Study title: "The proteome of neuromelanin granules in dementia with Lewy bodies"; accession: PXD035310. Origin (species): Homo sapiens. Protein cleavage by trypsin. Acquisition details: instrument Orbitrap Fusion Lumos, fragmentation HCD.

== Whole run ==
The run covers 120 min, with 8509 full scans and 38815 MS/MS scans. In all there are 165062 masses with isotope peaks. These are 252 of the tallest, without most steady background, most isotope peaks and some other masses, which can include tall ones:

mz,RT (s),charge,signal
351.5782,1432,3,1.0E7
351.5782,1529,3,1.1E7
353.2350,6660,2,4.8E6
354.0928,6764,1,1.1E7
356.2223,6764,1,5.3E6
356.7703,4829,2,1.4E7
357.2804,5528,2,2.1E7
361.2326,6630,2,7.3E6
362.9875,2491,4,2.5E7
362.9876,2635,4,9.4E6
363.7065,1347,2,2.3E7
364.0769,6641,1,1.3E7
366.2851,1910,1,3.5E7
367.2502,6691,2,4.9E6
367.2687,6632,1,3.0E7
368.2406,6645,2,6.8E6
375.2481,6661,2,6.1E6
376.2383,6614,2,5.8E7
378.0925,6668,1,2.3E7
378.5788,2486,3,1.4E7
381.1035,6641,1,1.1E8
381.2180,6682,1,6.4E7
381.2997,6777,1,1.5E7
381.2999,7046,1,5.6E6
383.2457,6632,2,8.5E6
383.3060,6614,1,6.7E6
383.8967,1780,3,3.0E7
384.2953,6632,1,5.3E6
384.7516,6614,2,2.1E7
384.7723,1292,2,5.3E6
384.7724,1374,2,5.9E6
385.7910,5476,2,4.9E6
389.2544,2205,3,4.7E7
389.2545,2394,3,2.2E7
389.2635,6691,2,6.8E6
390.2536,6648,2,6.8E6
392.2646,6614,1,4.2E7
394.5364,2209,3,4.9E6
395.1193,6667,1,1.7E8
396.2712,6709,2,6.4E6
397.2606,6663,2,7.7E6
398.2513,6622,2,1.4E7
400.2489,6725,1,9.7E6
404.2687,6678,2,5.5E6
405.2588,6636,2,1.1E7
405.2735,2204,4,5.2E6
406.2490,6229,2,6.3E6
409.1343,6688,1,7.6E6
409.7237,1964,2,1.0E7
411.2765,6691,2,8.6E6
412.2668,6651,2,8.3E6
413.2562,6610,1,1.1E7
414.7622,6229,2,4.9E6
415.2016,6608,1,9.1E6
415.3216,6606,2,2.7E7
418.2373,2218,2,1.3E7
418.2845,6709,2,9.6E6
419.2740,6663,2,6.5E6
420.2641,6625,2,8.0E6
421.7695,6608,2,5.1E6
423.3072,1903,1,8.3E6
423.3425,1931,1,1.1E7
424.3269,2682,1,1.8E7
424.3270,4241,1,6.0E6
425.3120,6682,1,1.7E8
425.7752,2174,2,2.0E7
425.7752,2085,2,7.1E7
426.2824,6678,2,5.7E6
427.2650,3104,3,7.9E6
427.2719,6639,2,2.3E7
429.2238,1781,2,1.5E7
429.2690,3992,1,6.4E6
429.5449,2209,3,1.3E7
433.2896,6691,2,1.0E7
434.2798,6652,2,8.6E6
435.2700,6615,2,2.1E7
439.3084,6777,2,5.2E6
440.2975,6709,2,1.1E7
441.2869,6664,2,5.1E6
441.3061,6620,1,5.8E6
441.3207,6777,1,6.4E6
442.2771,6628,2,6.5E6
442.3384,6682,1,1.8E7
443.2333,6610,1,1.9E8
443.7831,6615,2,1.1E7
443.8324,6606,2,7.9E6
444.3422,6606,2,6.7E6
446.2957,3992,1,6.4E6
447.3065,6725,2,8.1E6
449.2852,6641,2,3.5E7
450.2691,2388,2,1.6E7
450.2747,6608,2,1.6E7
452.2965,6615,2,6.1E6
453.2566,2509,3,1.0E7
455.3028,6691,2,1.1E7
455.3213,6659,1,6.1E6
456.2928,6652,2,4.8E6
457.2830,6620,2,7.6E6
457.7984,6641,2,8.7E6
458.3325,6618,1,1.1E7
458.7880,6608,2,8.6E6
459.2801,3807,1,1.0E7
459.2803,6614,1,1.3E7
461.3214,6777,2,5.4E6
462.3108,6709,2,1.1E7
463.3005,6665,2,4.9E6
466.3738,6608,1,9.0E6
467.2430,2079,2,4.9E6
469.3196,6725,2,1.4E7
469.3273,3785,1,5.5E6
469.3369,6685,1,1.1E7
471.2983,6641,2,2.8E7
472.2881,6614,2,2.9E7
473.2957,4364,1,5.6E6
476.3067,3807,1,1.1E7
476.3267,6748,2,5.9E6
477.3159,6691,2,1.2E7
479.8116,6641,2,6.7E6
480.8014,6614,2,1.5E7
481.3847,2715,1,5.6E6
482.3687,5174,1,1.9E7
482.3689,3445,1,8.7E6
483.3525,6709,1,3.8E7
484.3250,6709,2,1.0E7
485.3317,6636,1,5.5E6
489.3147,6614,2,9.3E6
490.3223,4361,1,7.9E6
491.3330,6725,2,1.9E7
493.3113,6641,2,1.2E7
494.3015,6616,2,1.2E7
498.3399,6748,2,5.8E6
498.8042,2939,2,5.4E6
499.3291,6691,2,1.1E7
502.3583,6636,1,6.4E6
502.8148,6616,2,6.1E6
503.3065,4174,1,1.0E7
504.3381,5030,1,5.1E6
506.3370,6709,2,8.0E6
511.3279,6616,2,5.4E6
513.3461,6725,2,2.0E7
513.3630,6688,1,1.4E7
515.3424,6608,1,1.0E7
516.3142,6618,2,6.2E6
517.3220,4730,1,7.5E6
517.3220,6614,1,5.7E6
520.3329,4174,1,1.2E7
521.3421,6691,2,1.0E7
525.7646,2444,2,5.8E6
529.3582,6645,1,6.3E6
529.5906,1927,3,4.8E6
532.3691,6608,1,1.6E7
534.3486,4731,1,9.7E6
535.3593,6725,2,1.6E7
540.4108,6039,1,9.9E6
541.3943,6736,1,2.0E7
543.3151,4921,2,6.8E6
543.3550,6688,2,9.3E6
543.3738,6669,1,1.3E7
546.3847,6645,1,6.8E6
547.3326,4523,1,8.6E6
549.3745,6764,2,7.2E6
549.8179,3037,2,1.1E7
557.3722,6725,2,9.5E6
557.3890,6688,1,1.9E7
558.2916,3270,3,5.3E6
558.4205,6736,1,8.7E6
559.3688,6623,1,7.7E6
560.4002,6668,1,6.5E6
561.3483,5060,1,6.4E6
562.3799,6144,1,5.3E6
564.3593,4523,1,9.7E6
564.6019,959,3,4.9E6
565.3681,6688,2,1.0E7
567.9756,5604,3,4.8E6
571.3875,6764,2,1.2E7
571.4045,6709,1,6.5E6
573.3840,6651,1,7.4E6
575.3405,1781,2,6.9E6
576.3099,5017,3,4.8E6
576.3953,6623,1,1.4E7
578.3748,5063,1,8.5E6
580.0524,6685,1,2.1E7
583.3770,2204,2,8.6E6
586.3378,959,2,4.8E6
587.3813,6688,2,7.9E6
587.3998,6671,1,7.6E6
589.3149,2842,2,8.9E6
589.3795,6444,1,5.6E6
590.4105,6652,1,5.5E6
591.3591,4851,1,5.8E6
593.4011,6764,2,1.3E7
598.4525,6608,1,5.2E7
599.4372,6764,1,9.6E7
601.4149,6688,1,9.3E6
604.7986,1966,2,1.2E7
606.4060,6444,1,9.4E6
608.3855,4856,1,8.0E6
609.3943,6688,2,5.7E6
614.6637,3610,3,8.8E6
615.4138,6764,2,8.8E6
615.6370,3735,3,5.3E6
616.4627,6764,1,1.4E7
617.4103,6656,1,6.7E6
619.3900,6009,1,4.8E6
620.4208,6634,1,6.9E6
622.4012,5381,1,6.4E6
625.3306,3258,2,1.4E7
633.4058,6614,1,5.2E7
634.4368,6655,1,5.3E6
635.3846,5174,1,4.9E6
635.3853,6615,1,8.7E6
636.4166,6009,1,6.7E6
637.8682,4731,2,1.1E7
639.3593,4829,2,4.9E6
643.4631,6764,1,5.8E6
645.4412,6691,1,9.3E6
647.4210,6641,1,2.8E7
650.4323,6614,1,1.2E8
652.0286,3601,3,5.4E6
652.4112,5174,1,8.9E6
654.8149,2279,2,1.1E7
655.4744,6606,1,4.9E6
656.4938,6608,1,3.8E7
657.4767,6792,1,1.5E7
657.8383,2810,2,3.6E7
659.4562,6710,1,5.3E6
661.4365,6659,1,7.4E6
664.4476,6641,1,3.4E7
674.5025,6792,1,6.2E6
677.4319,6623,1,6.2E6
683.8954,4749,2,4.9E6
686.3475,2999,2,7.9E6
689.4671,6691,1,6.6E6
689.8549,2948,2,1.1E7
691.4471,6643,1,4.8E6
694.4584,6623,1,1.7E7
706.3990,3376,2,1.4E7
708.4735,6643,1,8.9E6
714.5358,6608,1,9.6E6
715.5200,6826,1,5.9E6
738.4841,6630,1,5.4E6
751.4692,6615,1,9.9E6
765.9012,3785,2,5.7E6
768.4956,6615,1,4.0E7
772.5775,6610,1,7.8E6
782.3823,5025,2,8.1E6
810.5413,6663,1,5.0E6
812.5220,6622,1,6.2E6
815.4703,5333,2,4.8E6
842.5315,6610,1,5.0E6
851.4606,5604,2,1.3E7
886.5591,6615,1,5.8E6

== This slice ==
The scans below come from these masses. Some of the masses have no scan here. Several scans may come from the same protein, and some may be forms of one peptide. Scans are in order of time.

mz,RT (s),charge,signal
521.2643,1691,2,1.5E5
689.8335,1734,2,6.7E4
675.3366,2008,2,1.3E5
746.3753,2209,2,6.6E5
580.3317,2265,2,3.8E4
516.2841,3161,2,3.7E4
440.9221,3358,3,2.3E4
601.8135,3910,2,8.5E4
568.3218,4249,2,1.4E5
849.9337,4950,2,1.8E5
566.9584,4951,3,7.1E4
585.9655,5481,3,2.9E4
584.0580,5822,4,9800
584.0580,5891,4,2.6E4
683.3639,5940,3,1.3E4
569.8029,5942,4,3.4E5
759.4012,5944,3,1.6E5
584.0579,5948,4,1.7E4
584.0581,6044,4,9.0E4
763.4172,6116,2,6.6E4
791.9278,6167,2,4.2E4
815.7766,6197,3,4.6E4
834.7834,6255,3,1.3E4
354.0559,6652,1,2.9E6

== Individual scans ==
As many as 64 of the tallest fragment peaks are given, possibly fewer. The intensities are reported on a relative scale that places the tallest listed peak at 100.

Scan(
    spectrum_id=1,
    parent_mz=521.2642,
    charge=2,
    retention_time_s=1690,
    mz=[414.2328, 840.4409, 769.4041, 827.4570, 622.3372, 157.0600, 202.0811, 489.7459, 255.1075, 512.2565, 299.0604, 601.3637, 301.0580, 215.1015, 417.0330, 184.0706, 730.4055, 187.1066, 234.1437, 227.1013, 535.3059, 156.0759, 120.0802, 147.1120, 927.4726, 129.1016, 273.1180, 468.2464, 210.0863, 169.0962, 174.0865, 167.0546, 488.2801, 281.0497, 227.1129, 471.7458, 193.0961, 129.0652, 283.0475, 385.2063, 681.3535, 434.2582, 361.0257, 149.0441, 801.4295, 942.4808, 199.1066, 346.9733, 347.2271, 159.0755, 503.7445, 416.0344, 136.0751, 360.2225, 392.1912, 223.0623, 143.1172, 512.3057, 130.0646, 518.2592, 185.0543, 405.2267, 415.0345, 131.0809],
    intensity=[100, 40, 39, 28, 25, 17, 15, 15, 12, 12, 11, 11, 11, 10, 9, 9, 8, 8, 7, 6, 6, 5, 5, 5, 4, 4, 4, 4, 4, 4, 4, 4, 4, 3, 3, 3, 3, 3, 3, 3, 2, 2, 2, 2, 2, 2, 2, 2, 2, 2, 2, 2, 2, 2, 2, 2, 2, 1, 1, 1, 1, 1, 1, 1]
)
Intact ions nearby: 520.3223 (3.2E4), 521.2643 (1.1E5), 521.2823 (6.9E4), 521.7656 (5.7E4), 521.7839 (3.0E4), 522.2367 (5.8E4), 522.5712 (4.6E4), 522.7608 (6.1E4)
Ranking:
1. (+57.02)-GSAFSTSISK (medium)
Labelled peaks: 120.0802 (imm. F), 129.1016 (y1-H2O), 147.1120 (y1), 174.0865 (a2), 184.0706 (b2-H2O), 202.0811 (b2), 234.1437 (y2), 255.1075 (b3-H2O), 273.1180 (b3), 347.2271 (y3), 385.2063 (y7++), 434.2582 (y4), 512.2565 (prec-H2O++), 535.3059 (y5), 622.3372 (y6), 769.4041 (y7), 840.4409 (y8), 927.4726 (y9)

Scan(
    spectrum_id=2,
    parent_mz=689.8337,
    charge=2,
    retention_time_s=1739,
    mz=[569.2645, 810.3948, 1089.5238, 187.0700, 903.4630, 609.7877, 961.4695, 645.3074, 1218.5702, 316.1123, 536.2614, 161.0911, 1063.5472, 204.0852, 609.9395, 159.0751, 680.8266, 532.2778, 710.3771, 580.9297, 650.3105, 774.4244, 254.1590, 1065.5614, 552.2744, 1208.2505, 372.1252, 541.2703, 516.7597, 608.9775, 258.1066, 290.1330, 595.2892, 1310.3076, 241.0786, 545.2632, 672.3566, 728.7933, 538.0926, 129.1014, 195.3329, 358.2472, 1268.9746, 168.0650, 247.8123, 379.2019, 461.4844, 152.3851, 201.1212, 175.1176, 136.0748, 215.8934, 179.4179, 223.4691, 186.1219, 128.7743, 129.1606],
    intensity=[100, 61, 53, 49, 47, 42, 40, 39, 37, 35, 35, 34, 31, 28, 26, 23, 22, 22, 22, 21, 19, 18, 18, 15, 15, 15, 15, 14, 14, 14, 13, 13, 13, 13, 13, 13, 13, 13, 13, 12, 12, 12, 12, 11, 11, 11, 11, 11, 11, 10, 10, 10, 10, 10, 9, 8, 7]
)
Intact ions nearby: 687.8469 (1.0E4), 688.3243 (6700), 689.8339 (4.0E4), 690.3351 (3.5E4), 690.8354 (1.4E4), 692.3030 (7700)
Ranking:
1. DAEPRPPPTQEAA (high)
Labelled peaks: 159.0751 (a2), 161.0911 (y2), 187.0700 (b2), 254.1590 (int. PR), 258.1066 (int. QE), 290.1330 (y3), 316.1123 (b3), 532.2778 (y10++), 536.2614 (b10-H2O++), 541.2703 (a5), 545.2632 (b10++), 569.2645 (b5), 609.7877 (b11++), 645.3074 (b12++), 650.3105 (int. PPPTQE), 680.8266 (prec-H2O++), 810.3948 (y8), 961.4695 (b9), 1063.5472 (y10), 1089.5238 (b10), 1218.5702 (b11)

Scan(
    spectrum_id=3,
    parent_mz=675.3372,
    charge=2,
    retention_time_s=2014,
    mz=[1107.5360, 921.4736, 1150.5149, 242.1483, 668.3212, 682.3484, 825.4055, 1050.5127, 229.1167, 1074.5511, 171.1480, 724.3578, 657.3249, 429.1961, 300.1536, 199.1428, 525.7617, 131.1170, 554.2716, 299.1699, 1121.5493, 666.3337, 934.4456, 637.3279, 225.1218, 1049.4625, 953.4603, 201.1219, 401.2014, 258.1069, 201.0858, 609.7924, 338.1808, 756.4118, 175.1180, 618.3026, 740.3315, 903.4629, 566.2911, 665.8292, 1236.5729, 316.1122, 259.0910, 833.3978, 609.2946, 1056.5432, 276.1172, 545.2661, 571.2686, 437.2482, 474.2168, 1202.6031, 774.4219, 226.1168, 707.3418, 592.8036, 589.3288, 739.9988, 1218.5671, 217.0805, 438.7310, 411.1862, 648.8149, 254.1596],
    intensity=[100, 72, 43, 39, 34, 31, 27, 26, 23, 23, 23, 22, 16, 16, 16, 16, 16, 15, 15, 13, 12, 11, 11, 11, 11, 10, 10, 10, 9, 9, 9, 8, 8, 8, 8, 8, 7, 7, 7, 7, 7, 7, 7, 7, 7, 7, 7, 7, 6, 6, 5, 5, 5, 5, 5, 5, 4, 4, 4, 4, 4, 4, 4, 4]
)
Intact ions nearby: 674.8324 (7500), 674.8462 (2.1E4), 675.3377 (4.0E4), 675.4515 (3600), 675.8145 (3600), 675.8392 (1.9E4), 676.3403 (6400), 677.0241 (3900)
Ranking:
1. LDAEPRPPPTQE (high)
Labelled peaks: 201.0858 (int. AE), 201.1219 (a2), 229.1167 (b2), 254.1596 (int. PR), 258.1069 (y2-H2O), 259.0910 (y2-NH3), 276.1172 (y2), 300.1536 (b3), 316.1122 (int. DAE), 401.2014 (a4), 411.1862 (b4-H2O), 429.1961 (b4), 438.7310 (b8++), 474.2168 (y4), 525.7617 (y9++), 571.2686 (y5), 592.8036 (b11-H2O++), 609.7924 (y11-H2O++), 666.3337 (prec-H2O++), 668.3212 (y6), 682.3484 (b6), 903.4629 (y8-H2O), 921.4736 (y8), 1050.5127 (y9), 1056.5432 (b10-H2O), 1074.5511 (b10), 1121.5493 (y10), 1202.6031 (b11), 1218.5671 (y11-H2O), 1236.5729 (y11)

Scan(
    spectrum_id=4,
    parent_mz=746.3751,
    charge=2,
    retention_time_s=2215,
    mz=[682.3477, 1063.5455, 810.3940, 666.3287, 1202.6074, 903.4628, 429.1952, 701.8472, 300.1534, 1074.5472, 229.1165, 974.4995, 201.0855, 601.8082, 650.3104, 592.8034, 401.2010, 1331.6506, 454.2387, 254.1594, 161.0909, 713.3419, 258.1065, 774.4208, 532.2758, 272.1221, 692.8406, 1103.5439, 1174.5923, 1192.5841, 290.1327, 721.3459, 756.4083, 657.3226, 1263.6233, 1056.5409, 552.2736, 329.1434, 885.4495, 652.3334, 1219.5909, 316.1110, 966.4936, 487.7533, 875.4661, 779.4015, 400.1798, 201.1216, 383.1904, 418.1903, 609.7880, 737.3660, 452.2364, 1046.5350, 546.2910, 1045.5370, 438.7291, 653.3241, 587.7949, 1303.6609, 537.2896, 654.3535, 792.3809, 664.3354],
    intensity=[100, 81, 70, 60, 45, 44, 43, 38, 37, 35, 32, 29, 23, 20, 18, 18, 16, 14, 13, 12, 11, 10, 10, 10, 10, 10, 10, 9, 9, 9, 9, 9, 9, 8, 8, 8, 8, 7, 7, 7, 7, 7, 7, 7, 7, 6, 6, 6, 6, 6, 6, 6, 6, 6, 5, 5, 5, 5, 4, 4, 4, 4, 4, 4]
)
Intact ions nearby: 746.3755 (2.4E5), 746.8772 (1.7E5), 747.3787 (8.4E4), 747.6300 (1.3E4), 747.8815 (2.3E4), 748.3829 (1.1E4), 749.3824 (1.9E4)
Compared with scan 2, the neutral mass is about 113.08 Da heavier. Recurring here: that scan's y2, y3, y8, y10 and y10++. Shifted by that mass: scan 2's b2 to 300.1534 (b3 here), b3 to 429.1952 (b4 here), b5 to 682.3477 (b6 here), b9 to 1074.5472 (b10 here), b10 to 1202.6074 (b11 here).
Ranking:
1. LDAEPRPPPTQEAA (high)
Labelled peaks: 161.0909 (y2), 201.0855 (int. AE), 201.1216 (a2), 229.1165 (b2), 254.1594 (int. PR), 258.1065 (int. QE), 272.1221 (y3-H2O), 290.1327 (y3), 300.1534 (b3), 316.1110 (int. DAE), 329.1434 (int. QEA), 400.1798 (y4-H2O), 401.2010 (a4), 418.1903 (y4), 429.1952 (b4), 438.7291 (b8++), 454.2387 (int. AEPR), 532.2758 (y10++), 587.7949 (y11-H2O++), 592.8034 (b11-H2O++), 601.8082 (b11++), 650.3104 (int. PPPTQE), 654.3535 (a6), 657.3226 (b12-H2O++), 664.3354 (b6-H2O), 666.3287 (b12++), 682.3477 (b6), 692.8406 (b13-H2O++), 701.8472 (b13++), 713.3419 (y7), 737.3660 (prec-H2O++), 779.4015 (b7), 792.3809 (y8-H2O), 810.3940 (y8), 966.4936 (y9), 1045.5370 (y10-H2O), 1046.5350 (y10-H2O isotope), 1056.5409 (b10-H2O), 1063.5455 (y10), 1074.5472 (b10), 1192.5841 (y11), 1202.6074 (b11), 1263.6233 (y12), 1303.6609 (a12), 1331.6506 (b12)

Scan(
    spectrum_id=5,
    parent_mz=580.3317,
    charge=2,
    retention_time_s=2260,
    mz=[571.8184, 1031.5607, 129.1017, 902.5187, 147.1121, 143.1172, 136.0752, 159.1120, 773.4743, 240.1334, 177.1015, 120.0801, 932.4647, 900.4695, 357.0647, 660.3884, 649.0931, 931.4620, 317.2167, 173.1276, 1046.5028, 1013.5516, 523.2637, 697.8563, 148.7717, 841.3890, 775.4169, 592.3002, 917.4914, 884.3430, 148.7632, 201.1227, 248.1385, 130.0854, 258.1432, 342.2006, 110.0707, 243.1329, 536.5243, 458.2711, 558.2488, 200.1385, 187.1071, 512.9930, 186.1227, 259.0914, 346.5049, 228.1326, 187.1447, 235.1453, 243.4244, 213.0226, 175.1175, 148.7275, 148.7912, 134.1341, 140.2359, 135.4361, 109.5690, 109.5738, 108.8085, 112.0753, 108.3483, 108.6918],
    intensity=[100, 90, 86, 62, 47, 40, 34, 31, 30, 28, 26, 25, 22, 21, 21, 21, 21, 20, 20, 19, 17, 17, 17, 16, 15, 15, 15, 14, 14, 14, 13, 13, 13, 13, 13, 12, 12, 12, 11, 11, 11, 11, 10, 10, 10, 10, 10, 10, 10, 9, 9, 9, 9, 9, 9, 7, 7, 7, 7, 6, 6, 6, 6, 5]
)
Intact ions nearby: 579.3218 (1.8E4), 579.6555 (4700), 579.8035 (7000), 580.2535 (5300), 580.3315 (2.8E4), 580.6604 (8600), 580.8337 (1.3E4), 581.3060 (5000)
Ranking:
1. KEELTLEGIK (high)
Labelled peaks: 129.1017 (y1-H2O), 130.0854 (y1-NH3), 147.1121 (y1), 240.1334 (b2-H2O), 258.1432 (b2), 317.2167 (y3), 571.8184 (prec-NH3++), 660.3884 (y6), 773.4743 (y7), 900.4695 (b8), 902.5187 (y8), 1013.5516 (b9), 1031.5607 (y9)

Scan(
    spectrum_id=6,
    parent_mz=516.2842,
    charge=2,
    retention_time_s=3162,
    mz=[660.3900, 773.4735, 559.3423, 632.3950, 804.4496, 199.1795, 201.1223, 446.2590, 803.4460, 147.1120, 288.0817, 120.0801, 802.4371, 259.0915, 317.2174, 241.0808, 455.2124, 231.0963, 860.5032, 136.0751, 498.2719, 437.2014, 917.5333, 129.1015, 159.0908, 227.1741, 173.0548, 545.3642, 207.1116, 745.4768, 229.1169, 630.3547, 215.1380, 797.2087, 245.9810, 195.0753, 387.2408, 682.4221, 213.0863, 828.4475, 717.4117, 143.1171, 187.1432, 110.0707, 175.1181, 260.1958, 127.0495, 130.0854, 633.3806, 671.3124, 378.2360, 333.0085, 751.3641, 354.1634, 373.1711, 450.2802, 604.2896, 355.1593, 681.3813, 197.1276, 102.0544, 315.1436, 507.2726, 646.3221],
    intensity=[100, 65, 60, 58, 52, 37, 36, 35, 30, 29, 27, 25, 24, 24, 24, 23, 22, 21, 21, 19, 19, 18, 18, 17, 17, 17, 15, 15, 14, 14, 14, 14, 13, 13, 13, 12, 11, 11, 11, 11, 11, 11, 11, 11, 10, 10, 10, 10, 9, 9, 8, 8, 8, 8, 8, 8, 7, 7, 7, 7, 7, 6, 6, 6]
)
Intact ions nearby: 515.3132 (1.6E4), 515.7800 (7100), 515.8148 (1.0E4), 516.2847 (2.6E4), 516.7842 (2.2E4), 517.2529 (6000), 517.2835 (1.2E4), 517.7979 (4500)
Against scan 5, this peptide measures about 128.09 Da lighter. The peaks in common include scan 5's y1, y3, y6 and y7.
Ranking:
1. EELTLEGIK (high)
Labelled peaks: 102.0544 (a1), 129.1015 (y1-H2O), 130.0854 (y1-NH3), 147.1120 (y1), 231.0963 (a2), 241.0808 (b2-H2O), 259.0915 (b2), 260.1958 (y2), 317.2174 (y3), 354.1634 (b3-H2O), 378.2360 (y7-H2O++), 387.2408 (y7++), 446.2590 (y4), 455.2124 (b4-H2O), 507.2726 (prec-H2O++), 559.3423 (y5), 660.3900 (y6), 773.4735 (y7)

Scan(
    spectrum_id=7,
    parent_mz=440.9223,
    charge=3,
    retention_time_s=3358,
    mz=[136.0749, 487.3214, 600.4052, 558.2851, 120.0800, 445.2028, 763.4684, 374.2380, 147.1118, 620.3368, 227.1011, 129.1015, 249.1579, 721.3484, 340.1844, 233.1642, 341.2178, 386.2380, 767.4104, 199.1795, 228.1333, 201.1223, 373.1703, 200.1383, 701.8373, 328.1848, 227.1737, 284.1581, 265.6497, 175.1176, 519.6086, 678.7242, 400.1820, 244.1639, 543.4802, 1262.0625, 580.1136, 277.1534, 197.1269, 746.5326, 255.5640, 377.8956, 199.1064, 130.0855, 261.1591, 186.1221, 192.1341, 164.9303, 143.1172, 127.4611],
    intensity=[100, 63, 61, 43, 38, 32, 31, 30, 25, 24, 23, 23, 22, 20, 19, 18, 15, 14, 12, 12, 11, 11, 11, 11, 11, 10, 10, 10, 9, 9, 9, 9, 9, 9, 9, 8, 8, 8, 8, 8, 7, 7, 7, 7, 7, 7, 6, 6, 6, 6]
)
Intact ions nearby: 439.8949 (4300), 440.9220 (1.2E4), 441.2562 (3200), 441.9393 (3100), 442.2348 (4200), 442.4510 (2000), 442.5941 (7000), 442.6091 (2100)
Ranking:
1. (+57.02)-KSDGIYIINLK (medium)
2. K(+57.02)SDGIYIINLK (very low)
3. KSD(+57.02)GIYIINLK (very low)
Same sequence; the site is what is uncertain.
Labelled peaks (best match): 129.1015 (y1-H2O), 130.0855 (y1-NH3), 136.0749 (imm. Y), 147.1118 (y1), 186.1221 (b1), 199.1795 (int. II-CO), 200.1383 (int. IN-CO), 227.1737 (int. II), 228.1333 (int. IN), 244.1639 (y4++), 249.1579 (int. IY-CO), 277.1534 (int. IY), 341.2178 (int. IIN), 373.1703 (int. SDGI), 374.2380 (y3), 445.2028 (b4), 487.3214 (y4), 558.2851 (b5), 600.4052 (y5), 721.3484 (b6), 763.4684 (y6)

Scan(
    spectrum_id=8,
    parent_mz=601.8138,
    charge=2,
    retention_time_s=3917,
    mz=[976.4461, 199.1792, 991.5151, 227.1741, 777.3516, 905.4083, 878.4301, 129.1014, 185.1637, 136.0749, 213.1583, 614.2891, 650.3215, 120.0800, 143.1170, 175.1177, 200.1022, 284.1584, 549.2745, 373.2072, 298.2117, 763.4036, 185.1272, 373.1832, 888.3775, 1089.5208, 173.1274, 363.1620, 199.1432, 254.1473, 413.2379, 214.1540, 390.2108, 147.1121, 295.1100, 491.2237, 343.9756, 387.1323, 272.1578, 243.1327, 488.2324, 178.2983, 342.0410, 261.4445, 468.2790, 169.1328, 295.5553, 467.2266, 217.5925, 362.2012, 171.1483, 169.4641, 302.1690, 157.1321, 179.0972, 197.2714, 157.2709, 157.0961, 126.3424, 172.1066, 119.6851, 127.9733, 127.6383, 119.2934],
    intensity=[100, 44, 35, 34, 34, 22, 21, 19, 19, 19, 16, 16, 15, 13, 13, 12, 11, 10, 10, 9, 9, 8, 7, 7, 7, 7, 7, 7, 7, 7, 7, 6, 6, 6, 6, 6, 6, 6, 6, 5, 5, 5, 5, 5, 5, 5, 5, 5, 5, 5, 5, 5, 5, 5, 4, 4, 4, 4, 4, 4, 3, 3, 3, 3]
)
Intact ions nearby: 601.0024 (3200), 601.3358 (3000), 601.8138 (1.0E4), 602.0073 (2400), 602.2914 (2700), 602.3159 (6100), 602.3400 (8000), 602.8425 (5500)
Ranking:
1. LLAQYFEYR (high)
Labelled peaks: 120.0800 (imm. F), 136.0749 (imm. Y), 157.1321 (int. LA-CO), 172.1066 (int. AQ-CO), 175.1177 (y1), 185.1272 (int. LA), 199.1792 (a2), 200.1022 (int. AQ), 227.1741 (b2), 298.2117 (b3), 363.1620 (int. AQY), 467.2266 (y3), 614.2891 (y4), 777.3516 (y5), 888.3775 (y6-NH3), 905.4083 (y6), 976.4461 (y7), 1089.5208 (y8)
Likely interfering peptide: VILDLTPNYR (2+, m/z 602.34): 213.1583 (b2), 549.2745 (y4), 650.3215 (y5), 763.4036 (y6), 878.4301 (y7), 991.5151 (y8)

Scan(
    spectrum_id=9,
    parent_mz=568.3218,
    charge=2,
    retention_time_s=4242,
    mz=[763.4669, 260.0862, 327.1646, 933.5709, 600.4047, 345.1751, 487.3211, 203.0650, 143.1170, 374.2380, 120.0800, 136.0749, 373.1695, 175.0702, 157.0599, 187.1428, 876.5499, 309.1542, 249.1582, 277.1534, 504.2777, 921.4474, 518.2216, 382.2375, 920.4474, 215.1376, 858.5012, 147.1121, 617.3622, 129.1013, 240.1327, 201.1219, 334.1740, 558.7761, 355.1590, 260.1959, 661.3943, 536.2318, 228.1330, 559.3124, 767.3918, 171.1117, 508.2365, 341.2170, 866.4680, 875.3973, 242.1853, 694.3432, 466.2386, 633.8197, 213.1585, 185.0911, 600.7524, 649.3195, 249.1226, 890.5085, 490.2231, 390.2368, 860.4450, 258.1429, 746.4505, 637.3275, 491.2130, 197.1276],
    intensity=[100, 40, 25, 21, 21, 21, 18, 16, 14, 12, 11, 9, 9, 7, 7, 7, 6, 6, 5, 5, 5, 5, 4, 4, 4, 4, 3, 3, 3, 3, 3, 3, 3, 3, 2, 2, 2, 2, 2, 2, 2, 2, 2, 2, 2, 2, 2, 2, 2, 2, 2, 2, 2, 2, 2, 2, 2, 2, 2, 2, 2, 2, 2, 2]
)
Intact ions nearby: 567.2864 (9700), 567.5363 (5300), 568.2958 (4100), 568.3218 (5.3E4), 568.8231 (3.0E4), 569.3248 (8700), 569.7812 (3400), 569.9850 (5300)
Ranking:
1. SDGIYIINLK (high)
Labelled peaks: 129.1013 (y1-H2O), 136.0749 (imm. Y), 143.1170 (int. GI-CO), 147.1121 (y1), 171.1117 (int. GI), 175.0702 (a2), 203.0650 (b2), 228.1330 (int. IN), 242.1853 (y2-H2O), 249.1582 (int. IY-CO), 260.0862 (b3), 260.1959 (y2), 277.1534 (int. IY), 334.1740 (int. GIY), 341.2170 (int. IIN), 345.1751 (a4), 355.1590 (b4-H2O), 373.1695 (b4), 374.2380 (y3), 382.2375 (y6++), 390.2368 (int. IYI), 487.3211 (y4), 504.2777 (int. YIIN), 508.2365 (a5), 518.2216 (b5-H2O), 536.2318 (b5), 559.3124 (prec-H2O++), 600.4047 (y5), 649.3195 (b6), 763.4669 (y6), 876.5499 (y7), 933.5709 (y8)

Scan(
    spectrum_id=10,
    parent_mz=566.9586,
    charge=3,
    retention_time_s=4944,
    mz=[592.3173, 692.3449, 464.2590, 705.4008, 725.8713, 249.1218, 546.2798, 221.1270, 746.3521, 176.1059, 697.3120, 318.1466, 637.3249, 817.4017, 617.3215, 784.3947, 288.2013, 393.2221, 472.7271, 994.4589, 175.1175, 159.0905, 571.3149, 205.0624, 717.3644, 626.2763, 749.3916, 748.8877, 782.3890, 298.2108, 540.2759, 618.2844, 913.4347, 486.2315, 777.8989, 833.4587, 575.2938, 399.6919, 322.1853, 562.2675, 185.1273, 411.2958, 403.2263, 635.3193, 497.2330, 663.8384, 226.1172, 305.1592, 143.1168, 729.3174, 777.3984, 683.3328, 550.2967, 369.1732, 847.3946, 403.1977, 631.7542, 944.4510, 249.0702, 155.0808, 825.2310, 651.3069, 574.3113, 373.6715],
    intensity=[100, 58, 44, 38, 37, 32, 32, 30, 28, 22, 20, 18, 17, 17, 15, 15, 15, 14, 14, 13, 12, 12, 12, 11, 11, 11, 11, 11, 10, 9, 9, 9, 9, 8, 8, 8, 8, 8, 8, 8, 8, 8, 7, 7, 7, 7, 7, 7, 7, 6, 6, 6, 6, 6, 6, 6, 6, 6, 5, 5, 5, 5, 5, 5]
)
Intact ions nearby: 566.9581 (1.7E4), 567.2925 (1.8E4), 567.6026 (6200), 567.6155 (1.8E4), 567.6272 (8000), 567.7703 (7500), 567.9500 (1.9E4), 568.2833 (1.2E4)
Ranking:
1. FTPGTFTNQIQAAFR (high)
Labelled peaks: 155.0808 (int. PG), 175.1175 (y1), 221.1270 (a2), 249.1218 (b2), 305.1592 (y2-NH3), 322.1853 (y2), 393.2221 (y3), 403.1977 (b4), 464.2590 (y4), 486.2315 (b5-H2O), 575.2938 (y5-NH3), 592.3173 (y5), 618.2844 (int. PGTFTN), 651.3069 (b6), 705.4008 (y6), 717.3644 (y13-NH3++), 725.8713 (y13++), 833.4587 (y7), 994.4589 (b9)
Likely interfering peptide: M(+15.99)GIGGLDKEFSDIFR (3+, m/z 567.62): 205.0624 (b2), 318.1466 (b3), 550.2967 (y4), 637.3249 (y5), 784.3947 (y6), 913.4347 (y7)

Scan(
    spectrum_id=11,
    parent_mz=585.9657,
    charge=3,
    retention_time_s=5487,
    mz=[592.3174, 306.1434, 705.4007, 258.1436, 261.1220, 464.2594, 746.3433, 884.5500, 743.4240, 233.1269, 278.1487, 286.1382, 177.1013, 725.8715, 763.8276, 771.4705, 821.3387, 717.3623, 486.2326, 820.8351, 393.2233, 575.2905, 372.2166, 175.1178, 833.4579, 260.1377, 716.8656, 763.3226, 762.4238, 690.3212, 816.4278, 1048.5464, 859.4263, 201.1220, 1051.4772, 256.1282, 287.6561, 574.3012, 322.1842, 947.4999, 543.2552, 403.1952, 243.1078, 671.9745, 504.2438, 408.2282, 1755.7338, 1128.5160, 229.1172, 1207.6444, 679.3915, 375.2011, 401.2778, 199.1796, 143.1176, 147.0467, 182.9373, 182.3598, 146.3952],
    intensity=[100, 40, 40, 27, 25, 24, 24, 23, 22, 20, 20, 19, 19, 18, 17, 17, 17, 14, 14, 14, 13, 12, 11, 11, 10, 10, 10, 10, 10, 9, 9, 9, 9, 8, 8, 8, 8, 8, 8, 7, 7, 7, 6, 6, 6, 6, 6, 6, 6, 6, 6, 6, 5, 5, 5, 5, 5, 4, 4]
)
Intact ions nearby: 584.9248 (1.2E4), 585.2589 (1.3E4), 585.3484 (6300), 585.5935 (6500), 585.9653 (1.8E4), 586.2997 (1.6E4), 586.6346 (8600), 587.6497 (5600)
Against scan 10, this peptide measures about 57.02 Da heavier. Recurring here: that scan's y1, y2, y3, y4, y5, y6, y7 and y13++. Shifted by that mass: that scan's b2 to 306.1434, b9 to 1051.4772.
Ranking:
1. (+57.02)-FTPGTFTNQIQAAFR (medium)
Labelled peaks: 175.1178 (y1), 177.1013 (a1), 243.1078 (int. NQ), 256.1282 (int. TPG), 278.1487 (a2), 306.1434 (b2), 322.1842 (y2), 375.2011 (a3), 393.2233 (y3), 403.1952 (b3), 464.2594 (y4), 504.2438 (int. PGTFT), 543.2552 (b5-H2O), 575.2905 (y5-NH3), 592.3174 (y5), 690.3212 (b6-H2O), 705.4007 (y6), 716.8656 (y13-H2O++), 717.3623 (y13-NH3++), 725.8715 (y13++), 816.4278 (y7-NH3), 833.4579 (y7), 947.4999 (y8), 1048.5464 (y9), 1051.4772 (b9)

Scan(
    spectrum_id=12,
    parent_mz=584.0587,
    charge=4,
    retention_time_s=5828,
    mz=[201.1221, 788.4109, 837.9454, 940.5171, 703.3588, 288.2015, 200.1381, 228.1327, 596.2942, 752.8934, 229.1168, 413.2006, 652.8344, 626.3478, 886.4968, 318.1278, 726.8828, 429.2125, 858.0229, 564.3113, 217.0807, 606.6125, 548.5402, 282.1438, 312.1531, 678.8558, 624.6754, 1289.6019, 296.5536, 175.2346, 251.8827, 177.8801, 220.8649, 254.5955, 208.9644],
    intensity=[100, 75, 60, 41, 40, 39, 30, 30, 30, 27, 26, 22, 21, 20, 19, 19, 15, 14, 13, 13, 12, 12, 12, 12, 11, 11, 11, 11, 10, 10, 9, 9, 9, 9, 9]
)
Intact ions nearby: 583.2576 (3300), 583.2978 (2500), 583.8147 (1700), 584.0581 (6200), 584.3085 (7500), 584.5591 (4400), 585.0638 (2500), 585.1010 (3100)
Ranking:
1. DITDTLVAVTISEGAHH(+57.02)LDLR (very low)
2. DITDTLVAVTISEGAH(+57.02)HLDLR (very low)
Same sequence; the site is what is uncertain.
Labelled peaks (best match): 201.1221 (a2), 217.0807 (int. TD), 229.1168 (b2), 288.2015 (y2), 312.1531 (b3-H2O), 318.1278 (int. TDT), 596.2942 (y10++), 652.8344 (y11++), 703.3588 (y12++), 752.8934 (y13++), 788.4109 (y14++), 837.9454 (y15++)

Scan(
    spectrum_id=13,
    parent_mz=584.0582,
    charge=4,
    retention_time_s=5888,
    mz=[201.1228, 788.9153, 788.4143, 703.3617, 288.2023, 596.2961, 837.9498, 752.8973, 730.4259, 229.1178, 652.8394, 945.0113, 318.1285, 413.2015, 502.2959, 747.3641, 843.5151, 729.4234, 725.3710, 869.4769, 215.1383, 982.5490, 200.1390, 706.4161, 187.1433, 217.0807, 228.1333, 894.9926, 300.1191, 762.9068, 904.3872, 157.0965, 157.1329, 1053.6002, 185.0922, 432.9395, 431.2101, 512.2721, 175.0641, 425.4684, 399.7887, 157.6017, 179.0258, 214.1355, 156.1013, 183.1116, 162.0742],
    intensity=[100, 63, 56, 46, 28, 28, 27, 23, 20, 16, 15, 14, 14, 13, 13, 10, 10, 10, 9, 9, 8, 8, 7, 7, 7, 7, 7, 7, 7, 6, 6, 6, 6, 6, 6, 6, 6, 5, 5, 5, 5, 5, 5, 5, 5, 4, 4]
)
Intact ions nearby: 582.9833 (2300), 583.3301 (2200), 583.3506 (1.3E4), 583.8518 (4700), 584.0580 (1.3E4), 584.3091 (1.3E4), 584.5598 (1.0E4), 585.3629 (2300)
Ranking:
1. DITDTLVAVTISEGAHH(+57.02)LDLR (very low)
2. DITDTLVAVTISEGAH(+57.02)HLDLR (very low)
Same sequence; the site is what is uncertain.
Labelled peaks (best match): 187.1433 (int. IT-CO), 201.1228 (a2), 215.1383 (int. IT), 217.0807 (int. TD), 229.1178 (b2), 288.2023 (y2), 300.1191 (int. TDT-H2O), 318.1285 (int. TDT), 431.2101 (int. ITDT), 596.2961 (y10++), 652.8394 (y11++), 703.3617 (y12++), 752.8973 (y13++), 788.4143 (y14++), 788.9153 (y14++ isotope), 837.9498 (y15++), 945.0113 (y17++)

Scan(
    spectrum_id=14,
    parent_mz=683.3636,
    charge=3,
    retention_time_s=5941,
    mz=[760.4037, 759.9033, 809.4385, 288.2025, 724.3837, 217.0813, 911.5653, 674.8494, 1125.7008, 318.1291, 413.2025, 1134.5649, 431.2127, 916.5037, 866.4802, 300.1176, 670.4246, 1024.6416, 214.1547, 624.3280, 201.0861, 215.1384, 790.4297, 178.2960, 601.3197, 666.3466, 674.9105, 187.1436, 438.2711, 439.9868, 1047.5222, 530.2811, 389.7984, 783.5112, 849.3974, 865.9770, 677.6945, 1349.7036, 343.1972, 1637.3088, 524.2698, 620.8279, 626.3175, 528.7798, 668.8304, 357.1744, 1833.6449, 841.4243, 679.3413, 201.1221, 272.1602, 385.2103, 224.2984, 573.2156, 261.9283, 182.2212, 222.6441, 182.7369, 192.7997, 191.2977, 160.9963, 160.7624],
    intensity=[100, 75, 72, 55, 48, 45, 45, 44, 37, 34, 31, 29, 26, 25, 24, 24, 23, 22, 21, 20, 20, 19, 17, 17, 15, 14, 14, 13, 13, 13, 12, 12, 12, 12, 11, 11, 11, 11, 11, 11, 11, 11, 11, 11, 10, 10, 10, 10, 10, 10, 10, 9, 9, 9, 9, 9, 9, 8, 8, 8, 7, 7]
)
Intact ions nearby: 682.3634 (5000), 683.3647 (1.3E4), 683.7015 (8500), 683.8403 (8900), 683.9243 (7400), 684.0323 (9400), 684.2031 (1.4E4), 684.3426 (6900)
Ranking:
1. TDTLVAVTISEGAHHLDLR (high)
Labelled peaks: 187.1436 (int. TL-CO), 201.1221 (int. VT), 215.1384 (int. TL), 217.0813 (b2), 272.1602 (int. AVT), 288.2025 (y2), 300.1176 (b3-H2O), 318.1291 (b3), 413.2025 (b4-H2O), 431.2127 (b4), 524.2698 (y9++), 530.2811 (b5), 601.3197 (b6), 624.3280 (y11++), 674.8494 (y12++), 724.3837 (y13++), 759.9033 (y14++), 760.4037 (y14++ isotope), 790.4297 (y6), 809.4385 (y15++), 865.9770 (y16++), 916.5037 (y17++), 1047.5222 (y9), 1134.5649 (y10)

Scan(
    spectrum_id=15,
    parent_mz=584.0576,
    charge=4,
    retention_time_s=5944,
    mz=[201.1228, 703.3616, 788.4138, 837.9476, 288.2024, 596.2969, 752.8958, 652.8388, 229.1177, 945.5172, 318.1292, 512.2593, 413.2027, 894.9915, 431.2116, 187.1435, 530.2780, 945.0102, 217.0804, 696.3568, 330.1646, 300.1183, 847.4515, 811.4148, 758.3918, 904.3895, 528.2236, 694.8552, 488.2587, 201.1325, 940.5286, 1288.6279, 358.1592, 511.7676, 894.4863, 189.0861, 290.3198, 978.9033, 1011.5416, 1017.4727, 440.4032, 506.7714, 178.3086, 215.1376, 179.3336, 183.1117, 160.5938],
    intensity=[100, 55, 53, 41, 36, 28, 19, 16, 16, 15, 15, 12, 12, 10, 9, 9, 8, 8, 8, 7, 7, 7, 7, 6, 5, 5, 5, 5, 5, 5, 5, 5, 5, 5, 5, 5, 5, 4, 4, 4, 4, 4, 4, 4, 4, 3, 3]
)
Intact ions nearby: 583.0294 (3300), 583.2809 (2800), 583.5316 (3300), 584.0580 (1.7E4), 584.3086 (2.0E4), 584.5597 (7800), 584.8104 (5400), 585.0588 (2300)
Ranking:
1. DITDTLVAVTISEGAHH(+57.02)LDLR (very low)
2. DITDTLVAVTISEGAH(+57.02)HLDLR (very low)
3. DITDTLVAVTISEGAHHLD(+57.02)LR (very low)
Same sequence; the site is what is uncertain.
Labelled peaks (best match): 187.1435 (int. IT-CO), 189.0861 (int. TD-CO), 201.1228 (a2), 215.1376 (int. IT), 217.0804 (int. TD), 229.1177 (b2), 288.2024 (y2), 300.1183 (int. TDT-H2O), 318.1292 (int. TDT), 330.1646 (b3), 431.2116 (int. ITDT), 488.2587 (y8++), 528.2236 (b5-H2O), 596.2969 (y10++), 652.8388 (y11++), 703.3616 (y12++), 752.8958 (y13++), 758.3918 (b7), 788.4138 (y14++), 811.4148 (b8-H2O), 837.9476 (y15++), 847.4515 (y6), 894.4863 (y16++), 945.0102 (y17++), 945.5172 (y17++ isotope), 1011.5416 (b10-H2O)

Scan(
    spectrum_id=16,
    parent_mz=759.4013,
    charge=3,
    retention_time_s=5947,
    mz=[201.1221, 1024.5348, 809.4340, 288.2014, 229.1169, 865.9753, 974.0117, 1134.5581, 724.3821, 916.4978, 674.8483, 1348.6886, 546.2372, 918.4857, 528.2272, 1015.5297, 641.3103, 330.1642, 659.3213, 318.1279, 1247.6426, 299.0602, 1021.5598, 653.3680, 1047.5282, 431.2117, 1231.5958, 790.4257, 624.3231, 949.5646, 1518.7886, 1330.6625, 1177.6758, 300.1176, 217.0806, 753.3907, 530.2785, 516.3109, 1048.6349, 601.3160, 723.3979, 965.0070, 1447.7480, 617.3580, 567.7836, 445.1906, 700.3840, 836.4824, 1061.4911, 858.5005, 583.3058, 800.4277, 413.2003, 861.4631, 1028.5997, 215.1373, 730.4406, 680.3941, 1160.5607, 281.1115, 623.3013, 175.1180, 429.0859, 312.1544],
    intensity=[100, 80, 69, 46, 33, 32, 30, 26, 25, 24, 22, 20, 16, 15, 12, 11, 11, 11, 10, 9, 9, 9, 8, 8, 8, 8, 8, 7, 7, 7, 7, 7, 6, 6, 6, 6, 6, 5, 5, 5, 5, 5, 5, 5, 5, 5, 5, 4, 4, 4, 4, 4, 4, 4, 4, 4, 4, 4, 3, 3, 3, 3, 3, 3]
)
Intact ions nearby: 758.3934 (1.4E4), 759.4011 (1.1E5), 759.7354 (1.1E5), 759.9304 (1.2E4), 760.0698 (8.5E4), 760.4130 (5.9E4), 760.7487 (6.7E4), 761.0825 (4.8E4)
Relative to scan 14, the neutral mass is about 228.11 Da heavier. Shared peaks include scan 14's y9, y10, y11++, y12++, y13++, y15++, y16++ and y17++. Moved by the same mass: that scan's b2 to 445.1906 (b4 here), b3 to 546.2372 (b5 here), b4 to 659.3213 (b6 here).
Ranking:
1. DITDTLVAVTISEGAHHLDLR (high)
Labelled peaks: 175.1180 (y1), 201.1221 (a2), 215.1373 (int. IT), 217.0806 (int. TD), 229.1169 (b2), 288.2014 (y2), 300.1176 (int. TDT-H2O), 312.1544 (b3-H2O), 318.1279 (int. TDT), 330.1642 (b3), 431.2117 (int. ITDT), 445.1906 (b4), 516.3109 (y4), 528.2272 (b5-H2O), 546.2372 (b5), 567.7836 (y10++), 624.3231 (y11++), 641.3103 (b6-H2O), 653.3680 (y5), 659.3213 (b6), 674.8483 (y12++), 724.3821 (y13++), 753.3907 (prec-H2O+++), 790.4257 (y6), 800.4277 (y15-H2O++), 809.4340 (y15++), 861.4631 (y7), 865.9753 (y16++), 916.4978 (y17++), 918.4857 (y8), 965.0070 (y18-H2O++), 974.0117 (y18++), 1015.5297 (y19-H2O++), 1024.5348 (y19++), 1047.5282 (y9), 1134.5581 (y10), 1247.6426 (y11), 1348.6886 (y12), 1447.7480 (y13), 1518.7886 (y14)

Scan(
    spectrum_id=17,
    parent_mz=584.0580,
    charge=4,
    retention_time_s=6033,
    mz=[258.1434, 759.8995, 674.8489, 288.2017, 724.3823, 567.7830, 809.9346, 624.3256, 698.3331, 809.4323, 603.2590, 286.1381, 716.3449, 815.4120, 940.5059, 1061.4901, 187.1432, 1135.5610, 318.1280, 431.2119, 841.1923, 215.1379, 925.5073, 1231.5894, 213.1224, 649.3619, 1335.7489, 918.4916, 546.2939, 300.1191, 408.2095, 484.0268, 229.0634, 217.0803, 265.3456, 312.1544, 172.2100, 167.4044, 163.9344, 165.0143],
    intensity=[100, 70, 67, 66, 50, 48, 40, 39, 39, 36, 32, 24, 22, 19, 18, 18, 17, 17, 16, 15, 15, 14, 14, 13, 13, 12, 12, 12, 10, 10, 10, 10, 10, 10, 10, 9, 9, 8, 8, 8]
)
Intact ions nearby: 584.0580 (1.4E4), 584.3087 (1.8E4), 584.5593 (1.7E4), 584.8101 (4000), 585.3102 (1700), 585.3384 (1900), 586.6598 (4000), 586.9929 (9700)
Ranking:
1. D(+57.02)ITDTLVAVTISEGAHHLDLR (low)
2. (+57.02)-DITDTLVAVTISEGAHHLDLR (very low)
3. DITD(+57.02)TLVAVTISEGAHHLDLR (very low)
Same sequence; the site is what is uncertain.
Labelled peaks (best match): 187.1432 (int. IT-CO), 215.1379 (int. IT), 217.0803 (int. TD), 258.1434 (a2), 286.1381 (b2), 288.2017 (y2), 300.1191 (int. TDT-H2O), 318.1280 (int. TDT), 431.2119 (int. ITDT), 567.7830 (y10++), 603.2590 (b5), 624.3256 (y11++), 674.8489 (y12++), 698.3331 (b6-H2O), 716.3449 (b6), 724.3823 (y13++), 759.8995 (y14++), 809.4323 (y15++), 809.9346 (y15++ isotope), 815.4120 (b7), 918.4916 (y8)

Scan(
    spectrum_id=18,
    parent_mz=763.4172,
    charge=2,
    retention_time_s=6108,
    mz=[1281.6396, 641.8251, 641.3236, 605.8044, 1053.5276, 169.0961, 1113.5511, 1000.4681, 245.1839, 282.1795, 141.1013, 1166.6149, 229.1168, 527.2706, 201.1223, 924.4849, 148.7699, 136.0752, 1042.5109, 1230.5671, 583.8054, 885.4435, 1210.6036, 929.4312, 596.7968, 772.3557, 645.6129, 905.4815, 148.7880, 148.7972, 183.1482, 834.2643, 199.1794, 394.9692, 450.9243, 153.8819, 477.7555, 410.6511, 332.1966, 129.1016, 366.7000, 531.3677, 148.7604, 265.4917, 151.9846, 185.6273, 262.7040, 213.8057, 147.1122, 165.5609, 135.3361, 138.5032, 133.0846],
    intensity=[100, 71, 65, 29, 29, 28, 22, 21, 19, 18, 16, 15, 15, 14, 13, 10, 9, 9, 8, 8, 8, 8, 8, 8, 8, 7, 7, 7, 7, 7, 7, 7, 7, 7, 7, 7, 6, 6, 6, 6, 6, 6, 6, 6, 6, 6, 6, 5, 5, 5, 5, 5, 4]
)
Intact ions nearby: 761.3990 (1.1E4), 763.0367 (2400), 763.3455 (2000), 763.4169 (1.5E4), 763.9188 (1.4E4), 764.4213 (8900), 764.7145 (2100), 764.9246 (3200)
Ranking:
1. APIASIHSFELDLL (fairly high)
Labelled peaks: 141.1013 (a2), 169.0961 (b2), 201.1223 (int. SI), 229.1168 (int. LD), 245.1839 (y2), 282.1795 (b3), 527.2706 (b10++), 583.8054 (b11++), 641.3236 (b12++), 641.8251 (b12++ isotope), 924.4849 (b9), 1053.5276 (b10), 1166.6149 (b11), 1281.6396 (b12)

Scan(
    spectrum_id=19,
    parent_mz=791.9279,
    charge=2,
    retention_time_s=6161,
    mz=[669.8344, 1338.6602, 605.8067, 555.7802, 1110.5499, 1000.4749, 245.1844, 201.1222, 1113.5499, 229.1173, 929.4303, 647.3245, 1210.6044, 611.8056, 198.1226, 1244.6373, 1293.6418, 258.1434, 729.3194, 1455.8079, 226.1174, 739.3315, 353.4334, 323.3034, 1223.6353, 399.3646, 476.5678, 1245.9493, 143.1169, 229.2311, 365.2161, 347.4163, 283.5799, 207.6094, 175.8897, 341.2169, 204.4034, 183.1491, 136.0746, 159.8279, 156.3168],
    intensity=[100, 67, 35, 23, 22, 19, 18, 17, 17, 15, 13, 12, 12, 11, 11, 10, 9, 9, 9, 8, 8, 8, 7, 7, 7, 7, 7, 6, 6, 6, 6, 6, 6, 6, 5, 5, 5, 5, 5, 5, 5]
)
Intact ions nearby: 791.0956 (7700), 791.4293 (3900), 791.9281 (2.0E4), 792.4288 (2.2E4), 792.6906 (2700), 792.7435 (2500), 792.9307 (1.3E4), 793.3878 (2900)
Ranking:
1. (+57.02)-APIASIHSFELDLL (very low)
Labelled peaks: 198.1226 (a2), 201.1222 (int. SI), 226.1174 (b2), 229.1173 (int. LD), 245.1844 (y2), 555.7802 (b10++), 669.8344 (b12++), 1110.5499 (b10), 1223.6353 (b11), 1244.6373 (y11), 1338.6602 (b12)

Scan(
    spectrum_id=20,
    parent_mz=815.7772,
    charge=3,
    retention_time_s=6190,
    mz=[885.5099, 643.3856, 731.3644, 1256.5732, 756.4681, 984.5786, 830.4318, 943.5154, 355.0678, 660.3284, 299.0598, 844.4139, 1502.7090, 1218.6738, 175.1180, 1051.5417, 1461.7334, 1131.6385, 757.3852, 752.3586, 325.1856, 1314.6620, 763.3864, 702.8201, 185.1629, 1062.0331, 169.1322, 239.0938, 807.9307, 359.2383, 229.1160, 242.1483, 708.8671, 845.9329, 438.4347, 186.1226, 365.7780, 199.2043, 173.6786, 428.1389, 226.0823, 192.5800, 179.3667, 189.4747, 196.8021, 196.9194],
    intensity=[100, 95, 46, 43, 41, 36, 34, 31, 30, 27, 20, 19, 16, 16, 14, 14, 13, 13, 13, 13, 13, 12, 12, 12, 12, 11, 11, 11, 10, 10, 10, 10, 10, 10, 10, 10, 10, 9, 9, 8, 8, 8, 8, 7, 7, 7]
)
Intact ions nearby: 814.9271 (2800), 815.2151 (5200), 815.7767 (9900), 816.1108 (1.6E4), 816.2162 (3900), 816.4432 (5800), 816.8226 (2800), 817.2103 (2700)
Ranking:
1. GKFPVQLENVDSFVELGQVALR (fairly high)
Labelled peaks: 175.1180 (y1), 186.1226 (b2), 229.1160 (int. VE), 242.1483 (int. QL), 325.1856 (int. PVQ), 359.2383 (y3), 643.3856 (y6), 731.3644 (b13++), 756.4681 (y7), 885.5099 (y8), 984.5786 (y9), 1131.6385 (y10), 1218.6738 (y11), 1314.6620 (b12), 1461.7334 (b13)

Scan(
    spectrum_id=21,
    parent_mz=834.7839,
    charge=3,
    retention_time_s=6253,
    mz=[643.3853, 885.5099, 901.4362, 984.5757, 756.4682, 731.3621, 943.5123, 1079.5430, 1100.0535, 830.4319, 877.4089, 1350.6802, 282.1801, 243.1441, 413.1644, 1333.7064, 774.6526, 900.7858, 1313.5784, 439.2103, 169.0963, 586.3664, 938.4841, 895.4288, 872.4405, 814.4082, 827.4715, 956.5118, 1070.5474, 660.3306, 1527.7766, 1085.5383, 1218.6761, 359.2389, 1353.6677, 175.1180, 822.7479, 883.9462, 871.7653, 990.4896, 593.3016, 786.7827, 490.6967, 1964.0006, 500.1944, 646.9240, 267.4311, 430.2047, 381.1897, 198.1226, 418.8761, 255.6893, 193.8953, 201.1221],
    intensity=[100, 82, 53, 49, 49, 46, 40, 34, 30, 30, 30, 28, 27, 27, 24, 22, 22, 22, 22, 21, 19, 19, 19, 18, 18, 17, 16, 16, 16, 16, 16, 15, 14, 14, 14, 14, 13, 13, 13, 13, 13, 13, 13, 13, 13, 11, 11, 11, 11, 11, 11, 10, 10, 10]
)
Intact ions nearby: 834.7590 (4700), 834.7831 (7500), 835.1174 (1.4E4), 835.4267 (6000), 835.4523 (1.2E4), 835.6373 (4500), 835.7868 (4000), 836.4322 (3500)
Against scan 20, this peptide measures about 57.02 Da heavier. Shared peaks include scan 20's y1, y3, y6, y7, y8, y9 and y11. Shifted by that mass: that scan's b2 to 243.1441.
Ranking:
1. (+57.02)-GKFPVQLENVDSFVELGQVALR (low)
2. GK(+57.02)FPVQLENVDSFVELGQVALR (very low)
Same sequence; the site is what is uncertain.
Labelled peaks (best match): 175.1180 (y1), 243.1441 (b2), 359.2389 (y3), 586.3664 (y5), 643.3853 (y6), 756.4682 (y7), 827.4715 (b7), 885.5099 (y8), 956.5118 (b8), 984.5757 (y9), 1070.5474 (b9), 1218.6761 (y11), 1333.7064 (y12), 1353.6677 (b12-H2O)

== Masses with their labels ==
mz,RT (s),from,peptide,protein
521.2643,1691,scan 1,(+57.02)-GSAFSTSISK (uncertain),"FARSA, if the peptide is right"
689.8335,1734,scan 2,DAEPRPPPTQEAA,FARSA
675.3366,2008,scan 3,LDAEPRPPPTQE,FARSA
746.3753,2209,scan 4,LDAEPRPPPTQEAA,FARSA
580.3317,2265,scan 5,KEELTLEGIK,EIF4A2
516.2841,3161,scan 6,EELTLEGIK,EIF4A2
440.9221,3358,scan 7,(+57.02)-KSDGIYIINLK (site uncertain),RPSA (or a close relative)
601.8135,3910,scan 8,LLAQYFEYR,CLVS2
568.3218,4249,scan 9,SDGIYIINLK,RPSA (or a close relative)
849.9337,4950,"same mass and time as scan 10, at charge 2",FTPGTFTNQIQAAFR,RPSA
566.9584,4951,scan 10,FTPGTFTNQIQAAFR,RPSA
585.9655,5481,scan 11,(+57.02)-FTPGTFTNQIQAAFR (uncertain),"RPSA, if the peptide is right"
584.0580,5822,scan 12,DITDTLVAVTISEGAHH(+57.02)LDLR (only a guess),"PRCP, if the peptide is right"
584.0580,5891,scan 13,DITDTLVAVTISEGAHH(+57.02)LDLR (only a guess),"PRCP, if the peptide is right"
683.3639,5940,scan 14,TDTLVAVTISEGAHHLDLR,PRCP
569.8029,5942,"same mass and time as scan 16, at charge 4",DITDTLVAVTISEGAHHLDLR,PRCP
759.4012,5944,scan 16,DITDTLVAVTISEGAHHLDLR,PRCP
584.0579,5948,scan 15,DITDTLVAVTISEGAHH(+57.02)LDLR (only a guess),"PRCP, if the peptide is right"
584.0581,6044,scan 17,D(+57.02)ITDTLVAVTISEGAHHLDLR (only a guess),"PRCP, if the peptide is right"
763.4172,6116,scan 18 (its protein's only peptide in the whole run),APIASIHSFELDLL,MLLT11 (rests on one peptide)
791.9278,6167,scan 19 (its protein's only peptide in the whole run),(+57.02)-APIASIHSFELDLL (only a guess),"MLLT11, if the peptide is right (rests on one peptide)"
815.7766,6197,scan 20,GKFPVQLENVDSFVELGQVALR,NCSTN
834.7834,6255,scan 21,(+57.02)-GKFPVQLENVDSFVELGQVALR (uncertain),"NCSTN, if the peptide is right"
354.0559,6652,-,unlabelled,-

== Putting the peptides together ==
- Scans 2, 3 and 4: 3 peptides of Phenylalanine--tRNA ligase alpha subunit (FARSA, Q9Y285). These scans cover residues 495-508 of its 508 residues. Scan 1 may belong here too.
- Scans 5 and 6: 2 peptides of Eukaryotic initiation factor 4A-II (EIF4A2, Q14240). These scans cover residues 239-248 of its 407 residues.
- Scans 7, 9 and 10: 3 peptides of Small ribosomal subunit protein uS2 (RPSA, P08865). These scans cover residues 42-52 and 103-117 of its 295 residues. 2 of the peptides could also come from a close relative. Scan 11 may belong here too.
- Scans 14 and 16: 2 peptides of Lysosomal Pro-X carboxypeptidase (PRCP, P42785). These scans cover residues 440-460 of its 496 residues. Scans 12, 13, 15 and 17 may belong here too.